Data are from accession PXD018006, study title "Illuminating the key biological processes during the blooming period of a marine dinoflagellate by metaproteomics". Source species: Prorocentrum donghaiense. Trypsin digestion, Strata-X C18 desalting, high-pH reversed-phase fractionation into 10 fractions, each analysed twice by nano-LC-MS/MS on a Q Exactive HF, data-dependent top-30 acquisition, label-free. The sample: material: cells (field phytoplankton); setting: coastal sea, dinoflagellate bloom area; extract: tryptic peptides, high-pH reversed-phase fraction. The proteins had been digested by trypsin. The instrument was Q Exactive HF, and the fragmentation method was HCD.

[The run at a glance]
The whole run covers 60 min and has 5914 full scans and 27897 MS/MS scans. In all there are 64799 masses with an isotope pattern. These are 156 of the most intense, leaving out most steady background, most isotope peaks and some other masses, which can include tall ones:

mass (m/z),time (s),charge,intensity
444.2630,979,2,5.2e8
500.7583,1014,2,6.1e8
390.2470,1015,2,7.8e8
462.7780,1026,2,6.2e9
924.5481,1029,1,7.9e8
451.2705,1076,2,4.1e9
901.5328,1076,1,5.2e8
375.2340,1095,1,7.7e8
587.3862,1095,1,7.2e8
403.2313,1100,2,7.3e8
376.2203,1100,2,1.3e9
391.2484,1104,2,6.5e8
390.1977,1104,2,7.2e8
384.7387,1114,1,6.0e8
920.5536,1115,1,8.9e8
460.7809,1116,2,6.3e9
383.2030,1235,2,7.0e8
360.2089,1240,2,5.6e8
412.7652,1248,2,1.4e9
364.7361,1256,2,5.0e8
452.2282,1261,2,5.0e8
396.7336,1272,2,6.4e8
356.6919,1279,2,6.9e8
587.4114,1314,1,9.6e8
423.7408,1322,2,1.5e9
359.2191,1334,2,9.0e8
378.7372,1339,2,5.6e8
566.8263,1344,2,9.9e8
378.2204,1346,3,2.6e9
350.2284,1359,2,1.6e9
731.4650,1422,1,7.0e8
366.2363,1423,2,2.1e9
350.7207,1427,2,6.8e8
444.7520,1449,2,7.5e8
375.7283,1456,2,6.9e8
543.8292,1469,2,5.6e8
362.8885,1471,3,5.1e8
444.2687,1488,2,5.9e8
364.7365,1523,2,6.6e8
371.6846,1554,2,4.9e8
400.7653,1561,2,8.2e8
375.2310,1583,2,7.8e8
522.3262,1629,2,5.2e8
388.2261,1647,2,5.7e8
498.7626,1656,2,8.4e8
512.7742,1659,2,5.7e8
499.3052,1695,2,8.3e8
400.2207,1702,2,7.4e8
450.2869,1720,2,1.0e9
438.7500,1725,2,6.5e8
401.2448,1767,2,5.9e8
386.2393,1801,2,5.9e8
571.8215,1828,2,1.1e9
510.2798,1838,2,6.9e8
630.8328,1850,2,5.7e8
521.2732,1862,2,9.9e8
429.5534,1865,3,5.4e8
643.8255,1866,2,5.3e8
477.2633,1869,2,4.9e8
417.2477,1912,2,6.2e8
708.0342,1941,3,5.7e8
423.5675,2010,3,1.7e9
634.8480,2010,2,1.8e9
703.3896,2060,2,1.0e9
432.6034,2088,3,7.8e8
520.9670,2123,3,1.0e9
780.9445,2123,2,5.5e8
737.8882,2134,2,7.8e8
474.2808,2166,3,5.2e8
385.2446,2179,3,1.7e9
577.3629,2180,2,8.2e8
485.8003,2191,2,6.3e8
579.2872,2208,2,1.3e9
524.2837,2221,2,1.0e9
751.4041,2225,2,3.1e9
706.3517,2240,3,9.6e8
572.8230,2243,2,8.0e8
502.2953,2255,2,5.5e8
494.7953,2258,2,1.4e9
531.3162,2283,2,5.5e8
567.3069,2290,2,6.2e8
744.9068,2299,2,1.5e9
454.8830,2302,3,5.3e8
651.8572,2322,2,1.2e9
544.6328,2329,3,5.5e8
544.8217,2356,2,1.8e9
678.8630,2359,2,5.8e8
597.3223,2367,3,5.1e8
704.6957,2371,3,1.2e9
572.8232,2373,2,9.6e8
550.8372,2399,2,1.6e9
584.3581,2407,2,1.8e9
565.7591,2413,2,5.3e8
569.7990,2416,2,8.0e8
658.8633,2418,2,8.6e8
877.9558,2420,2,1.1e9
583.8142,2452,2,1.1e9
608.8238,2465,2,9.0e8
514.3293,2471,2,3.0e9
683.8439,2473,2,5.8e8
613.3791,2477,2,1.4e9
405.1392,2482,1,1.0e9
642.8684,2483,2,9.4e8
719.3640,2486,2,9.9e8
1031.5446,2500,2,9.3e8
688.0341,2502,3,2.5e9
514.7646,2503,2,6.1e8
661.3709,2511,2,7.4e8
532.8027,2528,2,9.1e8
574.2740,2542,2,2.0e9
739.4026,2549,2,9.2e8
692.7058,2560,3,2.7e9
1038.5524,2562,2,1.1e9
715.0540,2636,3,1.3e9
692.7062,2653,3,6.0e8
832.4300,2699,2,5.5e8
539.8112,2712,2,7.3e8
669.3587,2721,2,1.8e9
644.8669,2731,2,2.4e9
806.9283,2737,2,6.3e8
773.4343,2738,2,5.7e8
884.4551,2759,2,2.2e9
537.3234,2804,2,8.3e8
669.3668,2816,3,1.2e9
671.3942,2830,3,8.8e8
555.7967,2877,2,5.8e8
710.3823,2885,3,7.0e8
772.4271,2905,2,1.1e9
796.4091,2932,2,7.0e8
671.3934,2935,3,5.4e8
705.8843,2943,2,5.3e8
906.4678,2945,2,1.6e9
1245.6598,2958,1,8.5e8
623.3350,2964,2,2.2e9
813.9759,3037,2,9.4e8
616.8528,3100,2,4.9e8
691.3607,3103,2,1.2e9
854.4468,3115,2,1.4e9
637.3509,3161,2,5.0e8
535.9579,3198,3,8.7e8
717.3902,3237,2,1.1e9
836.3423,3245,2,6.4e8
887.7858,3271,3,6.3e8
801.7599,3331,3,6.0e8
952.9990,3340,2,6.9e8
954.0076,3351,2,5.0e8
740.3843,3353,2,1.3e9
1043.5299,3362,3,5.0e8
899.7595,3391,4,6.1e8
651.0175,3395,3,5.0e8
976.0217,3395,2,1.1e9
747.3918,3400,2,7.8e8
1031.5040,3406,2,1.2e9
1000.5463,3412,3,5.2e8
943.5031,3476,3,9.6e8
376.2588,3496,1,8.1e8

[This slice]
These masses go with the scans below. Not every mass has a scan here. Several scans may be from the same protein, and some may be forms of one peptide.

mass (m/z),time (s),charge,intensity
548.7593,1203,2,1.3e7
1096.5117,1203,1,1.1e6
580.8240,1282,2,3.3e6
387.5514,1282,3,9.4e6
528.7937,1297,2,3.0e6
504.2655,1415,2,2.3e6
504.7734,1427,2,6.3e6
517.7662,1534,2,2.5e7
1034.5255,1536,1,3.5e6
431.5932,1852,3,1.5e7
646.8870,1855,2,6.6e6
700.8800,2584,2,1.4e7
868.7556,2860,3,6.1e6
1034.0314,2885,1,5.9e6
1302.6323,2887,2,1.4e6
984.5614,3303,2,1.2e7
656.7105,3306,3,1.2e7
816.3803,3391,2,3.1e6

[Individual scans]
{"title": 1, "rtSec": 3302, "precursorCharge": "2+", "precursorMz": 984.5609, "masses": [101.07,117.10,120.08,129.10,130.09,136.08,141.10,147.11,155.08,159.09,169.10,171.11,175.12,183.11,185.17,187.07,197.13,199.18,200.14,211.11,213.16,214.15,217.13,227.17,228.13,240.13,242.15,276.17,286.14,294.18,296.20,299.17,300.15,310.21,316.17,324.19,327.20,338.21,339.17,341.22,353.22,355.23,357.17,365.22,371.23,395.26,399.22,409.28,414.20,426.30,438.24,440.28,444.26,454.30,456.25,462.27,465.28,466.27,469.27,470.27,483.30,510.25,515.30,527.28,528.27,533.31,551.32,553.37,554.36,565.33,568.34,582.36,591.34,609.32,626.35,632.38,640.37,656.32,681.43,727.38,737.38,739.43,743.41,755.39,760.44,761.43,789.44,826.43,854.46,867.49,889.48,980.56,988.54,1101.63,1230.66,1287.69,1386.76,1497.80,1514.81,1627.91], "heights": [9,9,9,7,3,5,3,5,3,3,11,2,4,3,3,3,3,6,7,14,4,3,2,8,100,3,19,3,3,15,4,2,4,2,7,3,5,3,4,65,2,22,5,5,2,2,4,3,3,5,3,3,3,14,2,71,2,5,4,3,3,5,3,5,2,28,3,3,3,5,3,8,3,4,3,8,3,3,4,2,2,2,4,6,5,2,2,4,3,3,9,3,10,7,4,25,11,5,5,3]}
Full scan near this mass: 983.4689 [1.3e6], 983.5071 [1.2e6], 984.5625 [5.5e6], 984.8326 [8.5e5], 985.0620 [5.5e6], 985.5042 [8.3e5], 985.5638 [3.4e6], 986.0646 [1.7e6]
Matches:
* VQLLQVGEIVEQVAPAFK, probability 99%
From: PWI domain-containing protein (PCOR1329_LOCUS46702, A0ABN9UAF0, Prorocentrum cordatum)
Labelled peaks: b2+ 228.13, y4+ 462.27, b3+ 341.22, y5+ 533.31, y12+ 1287.69, QLL internal 355.23, QL internal 242.15, y2+ 294.18, b4+ 454.30, b2-NH3+ 211.11, y13+ 1386.76, AP internal 169.10, y9+ 988.54, y8+ 889.48, Imm-F 120.08, Imm-Q 101.07, y6+ 632.38, b5+ 582.36, LL internal 227.17, y1-H2O+ 129.10, PAF internal 316.17, y10+ 1101.63, a2+ 200.14, LL-CO internal 199.18, y14+ 1514.81, a4+ 426.30, y7+ 760.44, y1+ 147.11, b5-NH3+ 565.33, VEQ internal 357.17, y3+ 365.22, y14-NH3+ 1497.80, b6+ 681.43, VEQ-H2O internal 339.17, GEI internal 300.15, VGEI internal 399.22, y7-NH3+ 743.41, y11+ 1230.66, IV internal 213.16, y4-H2O+ 444.26, QLLQ internal 483.30, y15+ 1627.91, b3-NH3+ 324.19, y1-NH3+ 130.09, APA internal 240.13, QL-CO internal 214.15, y10++ 551.32, AP-CO internal 141.10, a5+ 554.36, IV-CO internal 185.17, b8+ 867.49, GE internal 187.07, y2-H2O+ 276.17, QVGE internal 414.20, VGE internal 286.14, QVA internal 299.17, VEQV internal 456.25, VA internal 171.11

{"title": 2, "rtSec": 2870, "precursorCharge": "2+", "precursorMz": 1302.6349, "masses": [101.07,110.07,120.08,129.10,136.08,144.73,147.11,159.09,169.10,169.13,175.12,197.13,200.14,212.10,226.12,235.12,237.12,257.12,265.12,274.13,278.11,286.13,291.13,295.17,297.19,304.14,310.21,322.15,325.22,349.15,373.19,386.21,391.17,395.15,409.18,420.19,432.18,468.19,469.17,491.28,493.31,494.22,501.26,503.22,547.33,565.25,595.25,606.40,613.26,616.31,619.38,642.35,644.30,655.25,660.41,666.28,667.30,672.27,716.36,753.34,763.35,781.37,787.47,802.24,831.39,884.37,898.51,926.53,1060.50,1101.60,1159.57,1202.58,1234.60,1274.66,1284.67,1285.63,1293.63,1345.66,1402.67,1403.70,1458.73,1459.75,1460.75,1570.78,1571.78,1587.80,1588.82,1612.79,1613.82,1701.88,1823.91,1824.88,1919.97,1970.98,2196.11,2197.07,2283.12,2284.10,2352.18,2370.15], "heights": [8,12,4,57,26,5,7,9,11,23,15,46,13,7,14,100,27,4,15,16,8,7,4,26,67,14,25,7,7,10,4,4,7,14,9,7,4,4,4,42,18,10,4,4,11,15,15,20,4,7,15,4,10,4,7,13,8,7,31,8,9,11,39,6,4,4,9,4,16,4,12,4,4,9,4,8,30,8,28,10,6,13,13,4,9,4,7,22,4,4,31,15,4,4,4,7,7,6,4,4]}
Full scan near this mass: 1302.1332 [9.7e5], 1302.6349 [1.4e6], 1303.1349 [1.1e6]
Matches:
* HPSSPQFPNPIGWVTQDATAAGGP(ox)R, probability 40%
From: PWI domain-containing protein (PCOR1329_LOCUS46702, A0ABN9UAF0, Prorocentrum cordatum), if the peptide is right
Labelled peaks: b2+ 235.12, y8+ 716.36, y18+ 1823.91, p-H2O++ 1293.63, y14+ 1402.67, y16+ 1612.79, y11+ 1060.50, y1+ 175.12, b3-H2O+ 304.14, y12+ 1159.57, Imm-H 110.07, b7+ 781.37, PSSPQF internal 644.30, b7-H2O+ 763.35, b4+ 409.18, Imm-W 159.09, y13+ 1345.66, Imm-Q 101.07, b3+ 322.15, b4-H2O+ 391.17, y22+ 2283.12, AAGG internal 257.12, Imm-F 120.08, PQF internal 373.19, y9+ 831.39, y23+ 2370.15, y21+ 2196.11, y23-H2O+ 2352.18, b11+ 1202.58, y19+ 1970.98

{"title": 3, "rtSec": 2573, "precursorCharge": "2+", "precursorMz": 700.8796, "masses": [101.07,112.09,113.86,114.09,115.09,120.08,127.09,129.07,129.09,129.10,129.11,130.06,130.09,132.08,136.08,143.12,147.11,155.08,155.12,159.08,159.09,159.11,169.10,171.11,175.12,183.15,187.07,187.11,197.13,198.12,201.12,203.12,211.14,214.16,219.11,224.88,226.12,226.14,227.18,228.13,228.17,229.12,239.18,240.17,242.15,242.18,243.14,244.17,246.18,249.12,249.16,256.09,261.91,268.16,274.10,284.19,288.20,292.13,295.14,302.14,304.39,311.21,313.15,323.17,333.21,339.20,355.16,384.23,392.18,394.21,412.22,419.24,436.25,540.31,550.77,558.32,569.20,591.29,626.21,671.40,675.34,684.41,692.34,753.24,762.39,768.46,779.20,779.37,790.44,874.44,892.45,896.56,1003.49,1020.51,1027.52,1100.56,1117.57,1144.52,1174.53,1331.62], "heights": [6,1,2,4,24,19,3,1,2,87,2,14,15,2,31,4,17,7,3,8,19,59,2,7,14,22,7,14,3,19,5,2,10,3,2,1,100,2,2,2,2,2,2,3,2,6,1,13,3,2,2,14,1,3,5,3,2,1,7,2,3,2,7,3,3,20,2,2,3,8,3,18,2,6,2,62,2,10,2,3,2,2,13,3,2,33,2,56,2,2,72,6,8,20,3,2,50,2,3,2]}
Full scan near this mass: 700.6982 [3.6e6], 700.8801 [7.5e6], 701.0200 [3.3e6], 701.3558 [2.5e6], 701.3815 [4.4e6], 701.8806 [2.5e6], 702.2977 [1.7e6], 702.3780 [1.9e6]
Matches:
* LGIPQLSTGDMLR, probability 99%
From: Adenylate kinase active site lid domain-containing protein (PCOR1329_LOCUS2801, A0ABN9PKR6, Prorocentrum cordatum)
Labelled peaks: y8+ 892.45, y7+ 779.37, y10+ 1117.57, y9+ 1020.51, IPQ internal 339.20, y3+ 419.24, y1+ 175.12, y6+ 692.34, y5+ 591.29, y9-NH3+ 1003.49, b2+ 171.11, Imm-Q 101.07, a2+ 143.12, b3+ 284.19, GIP internal 268.16, y10-NH3++ 550.77, y8-H2O+ 874.44, y2+ 288.20, Imm-R-NH3 112.09

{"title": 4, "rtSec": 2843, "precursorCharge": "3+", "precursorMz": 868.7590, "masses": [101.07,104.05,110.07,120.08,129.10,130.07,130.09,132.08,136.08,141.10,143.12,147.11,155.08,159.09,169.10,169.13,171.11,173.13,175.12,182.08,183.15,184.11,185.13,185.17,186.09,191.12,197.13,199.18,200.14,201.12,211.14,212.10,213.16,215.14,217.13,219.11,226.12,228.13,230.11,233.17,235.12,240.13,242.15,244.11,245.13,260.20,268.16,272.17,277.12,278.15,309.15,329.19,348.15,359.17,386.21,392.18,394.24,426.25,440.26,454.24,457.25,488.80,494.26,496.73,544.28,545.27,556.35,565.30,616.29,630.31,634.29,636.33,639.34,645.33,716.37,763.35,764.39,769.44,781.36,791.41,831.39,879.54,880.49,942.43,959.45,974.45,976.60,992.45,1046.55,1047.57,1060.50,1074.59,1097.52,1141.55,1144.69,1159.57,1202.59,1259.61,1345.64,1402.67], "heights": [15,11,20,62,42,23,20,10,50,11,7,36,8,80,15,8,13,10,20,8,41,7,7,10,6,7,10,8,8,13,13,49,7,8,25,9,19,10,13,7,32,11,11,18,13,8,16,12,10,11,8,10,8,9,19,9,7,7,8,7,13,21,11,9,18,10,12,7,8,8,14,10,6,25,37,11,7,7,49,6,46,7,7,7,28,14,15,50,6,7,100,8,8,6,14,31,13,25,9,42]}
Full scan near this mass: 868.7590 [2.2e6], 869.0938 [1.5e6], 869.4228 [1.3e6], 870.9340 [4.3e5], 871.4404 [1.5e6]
Matches: no peptide assigned

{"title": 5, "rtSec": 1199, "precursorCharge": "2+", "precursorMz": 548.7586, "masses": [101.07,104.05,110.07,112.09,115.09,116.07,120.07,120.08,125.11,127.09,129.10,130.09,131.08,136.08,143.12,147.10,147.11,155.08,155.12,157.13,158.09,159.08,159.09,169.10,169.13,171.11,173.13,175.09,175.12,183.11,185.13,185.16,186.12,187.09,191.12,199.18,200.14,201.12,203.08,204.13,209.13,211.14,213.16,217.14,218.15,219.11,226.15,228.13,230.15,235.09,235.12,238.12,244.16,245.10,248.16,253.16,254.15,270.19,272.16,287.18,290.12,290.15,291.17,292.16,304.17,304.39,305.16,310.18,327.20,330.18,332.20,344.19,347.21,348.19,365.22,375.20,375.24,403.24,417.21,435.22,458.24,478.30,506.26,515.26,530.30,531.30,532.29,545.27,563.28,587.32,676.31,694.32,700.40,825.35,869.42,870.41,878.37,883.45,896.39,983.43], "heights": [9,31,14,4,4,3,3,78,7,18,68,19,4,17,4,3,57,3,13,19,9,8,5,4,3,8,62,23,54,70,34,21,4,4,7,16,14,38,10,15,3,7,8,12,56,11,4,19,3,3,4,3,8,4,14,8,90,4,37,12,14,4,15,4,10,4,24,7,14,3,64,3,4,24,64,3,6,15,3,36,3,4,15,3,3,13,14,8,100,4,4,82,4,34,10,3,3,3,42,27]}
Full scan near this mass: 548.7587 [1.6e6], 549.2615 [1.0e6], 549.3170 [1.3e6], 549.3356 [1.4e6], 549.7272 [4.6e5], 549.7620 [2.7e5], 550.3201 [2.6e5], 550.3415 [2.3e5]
Matches:
* LSAMMGASGSGK, probability 99%
From: ABC transporter domain-containing protein (PCOR1329_LOCUS54005, A0ABN9V2J8, Prorocentrum cordatum)
Labelled peaks: y7+ 563.28, b3-H2O+ 254.15, y8+ 694.32, b2-H2O+ 183.11, y1-H2O+ 129.10, a2+ 173.13, y1+ 147.11, y10+ 896.39, b2+ 201.12, b3+ 272.16, y5+ 435.22, y9+ 825.35, Imm-M 104.05, y11+ 983.43, y4+ 348.19, AM-CO internal 175.09, y1-NH3+ 130.09, y2+ 204.13, y3+ 291.17, y6+ 506.26, SAM internal 290.12, AM internal 203.08, a3+ 244.16, SA internal 159.08, y7-H2O+ 545.27, SA-CO internal 131.08, y2-H2O+ 186.12, y8-H2O+ 676.31, y5-H2O+ 417.21, y4-H2O+ 330.18

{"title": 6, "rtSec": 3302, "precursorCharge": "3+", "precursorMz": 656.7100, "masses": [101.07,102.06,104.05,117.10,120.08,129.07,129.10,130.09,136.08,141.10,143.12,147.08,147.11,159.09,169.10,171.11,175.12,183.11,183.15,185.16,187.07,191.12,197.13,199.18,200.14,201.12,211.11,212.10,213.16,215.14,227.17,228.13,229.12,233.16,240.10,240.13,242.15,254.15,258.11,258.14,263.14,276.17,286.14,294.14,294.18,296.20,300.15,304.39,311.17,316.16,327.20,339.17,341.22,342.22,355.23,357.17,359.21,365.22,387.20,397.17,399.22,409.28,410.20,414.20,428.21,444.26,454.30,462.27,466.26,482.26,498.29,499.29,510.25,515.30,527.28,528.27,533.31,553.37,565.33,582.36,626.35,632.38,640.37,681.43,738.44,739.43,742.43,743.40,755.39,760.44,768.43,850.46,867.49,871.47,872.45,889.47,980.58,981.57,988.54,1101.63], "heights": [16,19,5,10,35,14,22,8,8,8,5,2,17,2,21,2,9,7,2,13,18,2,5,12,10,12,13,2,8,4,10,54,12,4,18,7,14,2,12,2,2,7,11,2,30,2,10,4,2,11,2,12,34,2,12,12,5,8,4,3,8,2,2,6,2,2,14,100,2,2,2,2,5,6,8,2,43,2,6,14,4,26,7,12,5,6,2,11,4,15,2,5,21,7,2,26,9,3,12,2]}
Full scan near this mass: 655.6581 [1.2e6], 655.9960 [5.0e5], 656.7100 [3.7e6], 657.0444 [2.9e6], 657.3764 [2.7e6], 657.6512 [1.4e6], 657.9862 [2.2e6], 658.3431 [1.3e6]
The same neutral mass as scan 1, in a different charge state and at about the same time. The peaks in common include that scan's y3+, y4+, y5+, y6+, y7+, y8+, y9+ and y10+.
Matches:
* VQLLQVGEIVEQVAPAFK, probability 99%
From: PWI domain-containing protein (PCOR1329_LOCUS46702, A0ABN9UAF0, Prorocentrum cordatum)
Labelled peaks: y4+ 462.27, b2+ 228.13, y5+ 533.31, Imm-F 120.08, b3+ 341.22, y2+ 294.18, y6+ 632.38, y8+ 889.47, y1-H2O+ 129.10, AP internal 169.10, b8+ 867.49, Imm-E 102.06, GE internal 187.07, EQ-H2O internal 240.10, y1+ 147.11, Imm-Q 101.07, y7+ 760.44, QL internal 242.15, b4+ 454.30, b5+ 582.36, IV-CO internal 185.16, b2-NH3+ 211.11, QLL internal 355.23, VE internal 229.12, VEQ internal 357.17, VE-CO internal 201.12, VEQ-H2O internal 339.17, EQ internal 258.11, y9+ 988.54, LL-CO internal 199.18, b6+ 681.43, y7-NH3+ 743.40, VGE internal 286.14, PAF internal 316.16, GEI internal 300.15, LL internal 227.17, a2+ 200.14, b9+ 980.58, y3+ 365.22, y1-NH3+ 130.09, AP-CO internal 141.10, IV internal 213.16, VGEI internal 399.22, APA internal 240.13, y8-H2O+ 871.47, y3++ 183.11, y2-H2O+ 276.17, QVGE internal 414.20, b5-NH3+ 565.33, VA-CO internal 143.12, b8-NH3+ 850.46, b7+ 738.44, APAF internal 387.20, y8-NH3+ 872.45, y10+ 1101.63, y4-H2O+ 444.26, VA internal 171.11

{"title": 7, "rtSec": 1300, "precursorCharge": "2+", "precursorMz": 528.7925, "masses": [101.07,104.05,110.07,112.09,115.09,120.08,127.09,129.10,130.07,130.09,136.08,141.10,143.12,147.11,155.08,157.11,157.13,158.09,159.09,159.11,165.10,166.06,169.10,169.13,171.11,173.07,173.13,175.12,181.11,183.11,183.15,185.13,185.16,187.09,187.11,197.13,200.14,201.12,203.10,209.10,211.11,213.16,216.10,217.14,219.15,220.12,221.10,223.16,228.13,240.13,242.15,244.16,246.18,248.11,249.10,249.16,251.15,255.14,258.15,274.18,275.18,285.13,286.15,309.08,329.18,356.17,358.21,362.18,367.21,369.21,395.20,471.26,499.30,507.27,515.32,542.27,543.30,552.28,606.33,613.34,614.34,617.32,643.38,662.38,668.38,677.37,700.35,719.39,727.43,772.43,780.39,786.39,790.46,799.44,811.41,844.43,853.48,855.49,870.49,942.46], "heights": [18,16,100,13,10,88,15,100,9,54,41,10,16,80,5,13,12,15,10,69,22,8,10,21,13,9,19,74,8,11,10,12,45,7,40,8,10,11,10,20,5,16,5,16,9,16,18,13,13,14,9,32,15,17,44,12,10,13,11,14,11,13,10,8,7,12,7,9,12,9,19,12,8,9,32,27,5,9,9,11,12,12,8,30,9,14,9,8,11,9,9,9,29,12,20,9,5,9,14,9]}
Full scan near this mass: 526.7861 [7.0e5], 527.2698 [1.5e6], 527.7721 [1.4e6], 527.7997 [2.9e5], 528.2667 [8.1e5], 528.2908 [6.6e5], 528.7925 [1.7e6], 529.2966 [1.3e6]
Matches:
* SVAHFPTAVK, probability 98%
From: Ketopantoate reductase N-terminal domain-containing protein (PCOR1329_LOCUS27336, A0ABN9S7W1, Prorocentrum cordatum)
Labelled peaks: Imm-H 110.07, y1-H2O+ 129.10, Imm-F 120.08, y1+ 147.11, a2+ 159.11, y1-NH3+ 130.09, b2+ 187.11, y5+ 515.32, y6+ 662.38, b5+ 542.27, b8+ 811.41, b4+ 395.20, y2+ 246.18, b3-H2O+ 240.13, y8+ 870.49, y5-H2O++ 249.16, AHF internal 356.17, y7+ 799.44, a4+ 367.21, b3+ 258.15, b2-H2O+ 169.10, PTAV internal 369.21

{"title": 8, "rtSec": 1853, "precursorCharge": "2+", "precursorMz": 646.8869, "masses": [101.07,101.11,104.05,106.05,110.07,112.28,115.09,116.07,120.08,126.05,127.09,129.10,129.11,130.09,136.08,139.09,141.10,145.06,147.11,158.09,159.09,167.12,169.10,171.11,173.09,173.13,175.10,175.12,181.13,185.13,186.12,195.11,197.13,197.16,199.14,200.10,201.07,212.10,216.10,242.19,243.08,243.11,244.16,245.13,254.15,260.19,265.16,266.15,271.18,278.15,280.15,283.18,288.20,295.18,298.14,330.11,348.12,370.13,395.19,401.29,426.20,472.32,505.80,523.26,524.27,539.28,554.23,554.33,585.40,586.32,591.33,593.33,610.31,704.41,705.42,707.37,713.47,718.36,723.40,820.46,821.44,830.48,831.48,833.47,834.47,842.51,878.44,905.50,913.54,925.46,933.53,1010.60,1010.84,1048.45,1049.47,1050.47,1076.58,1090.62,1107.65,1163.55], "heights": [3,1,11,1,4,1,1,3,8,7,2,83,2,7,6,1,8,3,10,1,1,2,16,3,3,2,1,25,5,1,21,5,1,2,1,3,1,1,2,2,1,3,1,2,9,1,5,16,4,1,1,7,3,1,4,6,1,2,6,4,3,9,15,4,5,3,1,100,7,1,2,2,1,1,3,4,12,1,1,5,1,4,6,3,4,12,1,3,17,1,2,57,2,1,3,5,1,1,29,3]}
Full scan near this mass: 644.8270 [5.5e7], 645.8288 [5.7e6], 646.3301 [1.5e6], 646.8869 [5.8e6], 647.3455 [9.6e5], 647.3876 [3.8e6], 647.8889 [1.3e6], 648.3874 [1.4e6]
Matches:
* GKPPAEQIALLR, probability 99%
From: Phospholipid/glycerol acyltransferase domain-containing protein (PCOR1329_LOCUS8682, A0ABN9Q7S5, Prorocentrum cordatum)
Labelled peaks: y10++ 554.33, y9+ 1010.60, y10+ 1107.65, y1+ 175.12, b2+ 186.12, y8+ 913.54, b2-NH3+ 169.10, b3-NH3+ 266.15, y9++ 505.80, y6+ 713.47, y7+ 842.51, y4+ 472.32, b3+ 283.18, y5+ 585.40, PPAE internal 395.19, PP internal 195.11, b3-H2O+ 265.16, y2-NH3+ 271.18, PAE internal 298.14, y3+ 401.29, Imm-Q 101.07, y2+ 288.20, PAEQ internal 426.20, PAEQI internal 539.28, PP-CO internal 167.12, b8+ 821.44, PAEQIA internal 610.31, y1-NH3+ 158.09, y10-NH3+ 1090.62, Imm-K 101.11, IA internal 185.13

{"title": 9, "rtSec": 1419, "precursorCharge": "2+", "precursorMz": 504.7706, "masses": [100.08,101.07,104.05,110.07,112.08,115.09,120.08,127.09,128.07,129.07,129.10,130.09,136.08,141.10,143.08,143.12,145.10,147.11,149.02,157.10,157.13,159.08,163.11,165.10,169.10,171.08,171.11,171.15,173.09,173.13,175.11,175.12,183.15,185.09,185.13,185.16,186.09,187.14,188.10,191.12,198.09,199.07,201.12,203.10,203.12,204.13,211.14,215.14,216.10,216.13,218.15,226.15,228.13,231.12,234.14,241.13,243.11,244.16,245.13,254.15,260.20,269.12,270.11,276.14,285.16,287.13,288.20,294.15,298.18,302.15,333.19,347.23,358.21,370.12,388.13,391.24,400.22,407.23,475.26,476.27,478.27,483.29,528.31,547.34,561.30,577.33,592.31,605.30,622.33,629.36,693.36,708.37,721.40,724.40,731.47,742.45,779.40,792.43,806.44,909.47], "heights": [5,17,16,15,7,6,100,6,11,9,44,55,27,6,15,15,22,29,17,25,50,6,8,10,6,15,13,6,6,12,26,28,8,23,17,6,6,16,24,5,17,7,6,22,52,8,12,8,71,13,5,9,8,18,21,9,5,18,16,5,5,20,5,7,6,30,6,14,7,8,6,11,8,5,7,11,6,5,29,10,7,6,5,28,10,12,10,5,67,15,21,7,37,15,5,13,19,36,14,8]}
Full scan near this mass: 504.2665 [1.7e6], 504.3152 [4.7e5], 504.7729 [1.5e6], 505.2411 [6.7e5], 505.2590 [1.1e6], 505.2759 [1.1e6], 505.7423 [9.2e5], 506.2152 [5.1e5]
Matches:
* NTAVFGGVSR via the M+1 peak, probability 99%
From: RNA helicase (PCOR1329_LOCUS36032, A0ABN9T6G5, Prorocentrum cordatum)
Labelled peaks: Imm-F 120.08, b2+ 216.10, y6+ 622.33, y7+ 721.40, y8+ 792.43, b3+ 287.13, y5+ 475.26, y1+ 175.12, a2+ 188.10, b3-H2O+ 269.12, b2-H2O+ 198.09, y2-NH3+ 245.13, b2-NH3+ 199.07, b3-NH3+ 270.11, y6-NH3+ 605.30

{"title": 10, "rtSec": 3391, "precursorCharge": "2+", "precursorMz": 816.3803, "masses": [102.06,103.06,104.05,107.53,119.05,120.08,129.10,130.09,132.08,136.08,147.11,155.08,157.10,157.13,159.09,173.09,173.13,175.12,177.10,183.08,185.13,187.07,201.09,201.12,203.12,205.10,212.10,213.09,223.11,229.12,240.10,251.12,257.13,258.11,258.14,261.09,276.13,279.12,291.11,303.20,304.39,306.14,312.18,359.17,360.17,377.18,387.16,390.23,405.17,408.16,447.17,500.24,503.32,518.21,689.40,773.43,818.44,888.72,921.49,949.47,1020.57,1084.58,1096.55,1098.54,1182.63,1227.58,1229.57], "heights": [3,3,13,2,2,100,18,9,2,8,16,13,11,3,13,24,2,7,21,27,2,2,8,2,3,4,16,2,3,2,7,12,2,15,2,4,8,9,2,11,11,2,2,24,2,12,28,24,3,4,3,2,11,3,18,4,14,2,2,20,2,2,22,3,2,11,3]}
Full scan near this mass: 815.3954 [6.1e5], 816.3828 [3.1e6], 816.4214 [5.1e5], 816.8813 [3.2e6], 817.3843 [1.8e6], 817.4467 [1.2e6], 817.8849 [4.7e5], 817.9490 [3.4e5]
Matches:
* EAGFMFMEWLSGVK, probability 99%
From: Uncharacterized protein (PCOR1329_LOCUS22597, A0ABN9RPS4, Prorocentrum cordatum)
Labelled peaks: Imm-F 120.08, b4-H2O+ 387.16, b2-H2O+ 183.08, a2+ 173.09, y4+ 390.23, y9+ 1096.55, GF-CO internal 177.10, y8+ 949.47, y1-H2O+ 129.10, y6+ 689.40, y1+ 147.11, b3+ 258.11, y7+ 818.44, Imm-W 159.09, Imm-M 104.05, FM-CO internal 251.12, y10+ 1227.58, y3+ 303.20, GV internal 157.10, y5+ 503.32, y1-NH3+ 130.09, FM internal 279.12, AGF internal 276.13, b2+ 201.09, b3-H2O+ 240.10, ME internal 261.09, FME internal 408.16, GF internal 205.10, b5-H2O+ 518.21, a1+ 102.06, MEW internal 447.17, LS internal 201.12, LS-CO internal 173.13

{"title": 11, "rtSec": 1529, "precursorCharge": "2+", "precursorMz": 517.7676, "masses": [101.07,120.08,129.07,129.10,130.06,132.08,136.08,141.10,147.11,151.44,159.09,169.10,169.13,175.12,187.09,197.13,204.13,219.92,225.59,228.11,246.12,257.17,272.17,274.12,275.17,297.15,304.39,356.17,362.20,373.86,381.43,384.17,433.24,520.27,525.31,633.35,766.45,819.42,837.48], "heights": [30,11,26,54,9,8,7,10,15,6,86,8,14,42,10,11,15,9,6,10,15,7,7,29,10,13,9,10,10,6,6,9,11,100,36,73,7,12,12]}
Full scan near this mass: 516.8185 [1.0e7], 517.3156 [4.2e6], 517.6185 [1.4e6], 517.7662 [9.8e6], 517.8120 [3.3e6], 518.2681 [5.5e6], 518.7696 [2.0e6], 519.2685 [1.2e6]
Matches:
* GASWISASAGK, probability 99%
From: Sel1 repeat family protein (PCOR1329_LOCUS83829, A0ABN9Y9N2, Prorocentrum cordatum)
Labelled peaks: y6+ 520.27, Imm-W 159.09, y7+ 633.35, y1-H2O+ 129.10, a2+ 101.07, SW internal 274.12, b2+ 129.07, SW-CO internal 246.12, y2+ 204.13, y1+ 147.11, y8+ 819.42, y5+ 433.24, y4+ 362.20, y3+ 275.17, b4-H2O+ 384.17

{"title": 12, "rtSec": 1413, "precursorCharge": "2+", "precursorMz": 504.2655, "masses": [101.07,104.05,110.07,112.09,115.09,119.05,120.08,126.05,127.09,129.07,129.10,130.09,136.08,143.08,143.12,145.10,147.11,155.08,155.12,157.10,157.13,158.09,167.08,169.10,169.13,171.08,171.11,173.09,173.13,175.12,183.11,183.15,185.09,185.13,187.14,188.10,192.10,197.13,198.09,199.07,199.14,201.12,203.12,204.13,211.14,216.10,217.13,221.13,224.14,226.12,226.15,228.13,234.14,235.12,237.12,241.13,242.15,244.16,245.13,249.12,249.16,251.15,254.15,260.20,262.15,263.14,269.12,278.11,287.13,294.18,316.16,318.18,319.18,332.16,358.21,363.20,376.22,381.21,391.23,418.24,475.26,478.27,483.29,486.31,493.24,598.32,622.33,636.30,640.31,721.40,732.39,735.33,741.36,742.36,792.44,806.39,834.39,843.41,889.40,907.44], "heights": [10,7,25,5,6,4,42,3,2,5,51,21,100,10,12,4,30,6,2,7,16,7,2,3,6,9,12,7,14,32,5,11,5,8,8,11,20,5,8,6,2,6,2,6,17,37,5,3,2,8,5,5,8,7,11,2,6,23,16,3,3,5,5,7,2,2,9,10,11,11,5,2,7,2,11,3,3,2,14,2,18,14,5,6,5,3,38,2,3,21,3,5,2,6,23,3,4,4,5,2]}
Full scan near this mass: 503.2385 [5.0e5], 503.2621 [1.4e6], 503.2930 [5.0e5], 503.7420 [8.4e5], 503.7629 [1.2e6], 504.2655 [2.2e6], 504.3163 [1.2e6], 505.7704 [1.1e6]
Matches:
* NTAVFGGVSR, probability 98%
From: RNA helicase (PCOR1329_LOCUS36032, A0ABN9T6G5, Prorocentrum cordatum)
Labelled peaks: Imm-F 120.08, y6+ 622.33, b2+ 216.10, y1+ 175.12, y8+ 792.44, y7+ 721.40, y5+ 475.26, y2-NH3+ 245.13, b3+ 287.13, a2+ 188.10, b3-H2O+ 269.12, b2-H2O+ 198.09, y1-NH3+ 158.09, b2-NH3+ 199.07, Imm-R-NH3 112.09, y2+ 262.15, y4+ 418.24, AVF internal 318.18

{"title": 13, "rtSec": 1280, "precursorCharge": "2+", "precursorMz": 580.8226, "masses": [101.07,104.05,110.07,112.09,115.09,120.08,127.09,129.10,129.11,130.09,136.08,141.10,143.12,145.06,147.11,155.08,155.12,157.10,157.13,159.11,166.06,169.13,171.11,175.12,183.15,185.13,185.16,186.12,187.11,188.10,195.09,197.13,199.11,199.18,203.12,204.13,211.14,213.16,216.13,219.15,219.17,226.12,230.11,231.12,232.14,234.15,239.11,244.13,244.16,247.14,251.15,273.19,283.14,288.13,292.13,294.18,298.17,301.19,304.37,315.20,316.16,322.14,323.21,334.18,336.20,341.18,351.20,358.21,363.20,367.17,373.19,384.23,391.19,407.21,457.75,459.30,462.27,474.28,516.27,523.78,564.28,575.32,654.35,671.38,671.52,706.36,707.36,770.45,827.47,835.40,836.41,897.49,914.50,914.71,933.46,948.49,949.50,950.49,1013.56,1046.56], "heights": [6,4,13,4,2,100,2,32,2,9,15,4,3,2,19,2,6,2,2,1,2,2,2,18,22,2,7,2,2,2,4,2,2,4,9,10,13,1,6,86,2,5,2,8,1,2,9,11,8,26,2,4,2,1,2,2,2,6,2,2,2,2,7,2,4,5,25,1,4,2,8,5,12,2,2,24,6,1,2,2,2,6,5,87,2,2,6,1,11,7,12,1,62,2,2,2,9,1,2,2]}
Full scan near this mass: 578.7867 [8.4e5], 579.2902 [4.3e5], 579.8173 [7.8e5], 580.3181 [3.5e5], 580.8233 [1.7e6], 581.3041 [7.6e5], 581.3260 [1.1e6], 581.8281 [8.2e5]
Matches:
* FVSGVPDKVGR, probability 99%
From: Uncharacterized protein (PCOR1329_LOCUS7615, A0ABN9Q075, Prorocentrum cordatum)
Labelled peaks: Imm-F 120.08, y6+ 671.38, a2+ 219.15, y9+ 914.50, GV-CO internal 129.10, b2+ 247.14, y4+ 459.30, y1+ 175.12, b4+ 391.19, DK internal 244.13, y8+ 827.47, b4-H2O+ 373.19, DK-CO internal 216.13, y6-NH3+ 654.35, y6++ 336.20, Imm-R-NH3 112.09, a4+ 363.20, b3+ 334.18, VP internal 197.13, b3-H2O+ 316.16, GV internal 157.10, y10+ 1013.56, SG internal 145.06, Imm-R 129.11, b8-NH3++ 407.21, VP-CO internal 169.13, y9++ 457.75, VS internal 187.11, VS-CO internal 159.11, y7+ 770.45, y2+ 232.14

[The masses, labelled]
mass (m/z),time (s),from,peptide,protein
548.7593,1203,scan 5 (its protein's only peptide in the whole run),LSAMMGASGSGK,ABC transporter domain-containing protein (A0ABN9V2J8) (rests on one peptide)
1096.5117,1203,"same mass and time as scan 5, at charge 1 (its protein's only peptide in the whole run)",LSAMMGASGSGK,ABC transporter domain-containing protein (A0ABN9V2J8) (rests on one peptide)
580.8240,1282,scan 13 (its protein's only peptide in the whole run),FVSGVPDKVGR,Uncharacterized protein (A0ABN9Q075) (rests on one peptide)
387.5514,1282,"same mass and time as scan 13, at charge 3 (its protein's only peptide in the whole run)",FVSGVPDKVGR,Uncharacterized protein (A0ABN9Q075) (rests on one peptide)
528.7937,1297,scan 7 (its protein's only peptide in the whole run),SVAHFPTAVK,Ketopantoate reductase N-terminal domain-containing protein (A0ABN9S7W1) (rests on one peptide)
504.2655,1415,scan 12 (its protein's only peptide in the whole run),NTAVFGGVSR,RNA helicase (A0ABN9T6G5) (rests on one peptide)
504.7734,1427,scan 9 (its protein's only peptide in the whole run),NTAVFGGVSR via the M+1 peak,RNA helicase (A0ABN9T6G5) (rests on one peptide)
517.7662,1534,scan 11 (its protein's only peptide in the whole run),GASWISASAGK,Sel1 repeat family protein (A0ABN9Y9N2) (rests on one peptide)
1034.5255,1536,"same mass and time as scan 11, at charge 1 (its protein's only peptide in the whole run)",GASWISASAGK,Sel1 repeat family protein (A0ABN9Y9N2) (rests on one peptide)
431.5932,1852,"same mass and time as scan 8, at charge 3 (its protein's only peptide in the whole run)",GKPPAEQIALLR,Phospholipid/glycerol acyltransferase domain-containing protein (A0ABN9Q7S5) (rests on one peptide)
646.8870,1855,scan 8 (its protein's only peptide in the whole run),GKPPAEQIALLR,Phospholipid/glycerol acyltransferase domain-containing protein (A0ABN9Q7S5) (rests on one peptide)
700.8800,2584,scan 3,LGIPQLSTGDMLR,Adenylate kinase active site lid domain-containing protein (A0ABN9PKR6)
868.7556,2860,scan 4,unlabelled,-
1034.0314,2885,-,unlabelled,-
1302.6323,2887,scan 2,HPSSPQFPNPIGWVTQDATAAGGP(ox)R (only a guess),"PWI domain-containing protein (A0ABN9UAF0), if the peptide is right"
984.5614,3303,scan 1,VQLLQVGEIVEQVAPAFK,PWI domain-containing protein (A0ABN9UAF0)
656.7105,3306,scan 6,VQLLQVGEIVEQVAPAFK,PWI domain-containing protein (A0ABN9UAF0)
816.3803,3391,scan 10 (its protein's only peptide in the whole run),EAGFMFMEWLSGVK,Uncharacterized protein (A0ABN9RPS4) (rests on one peptide)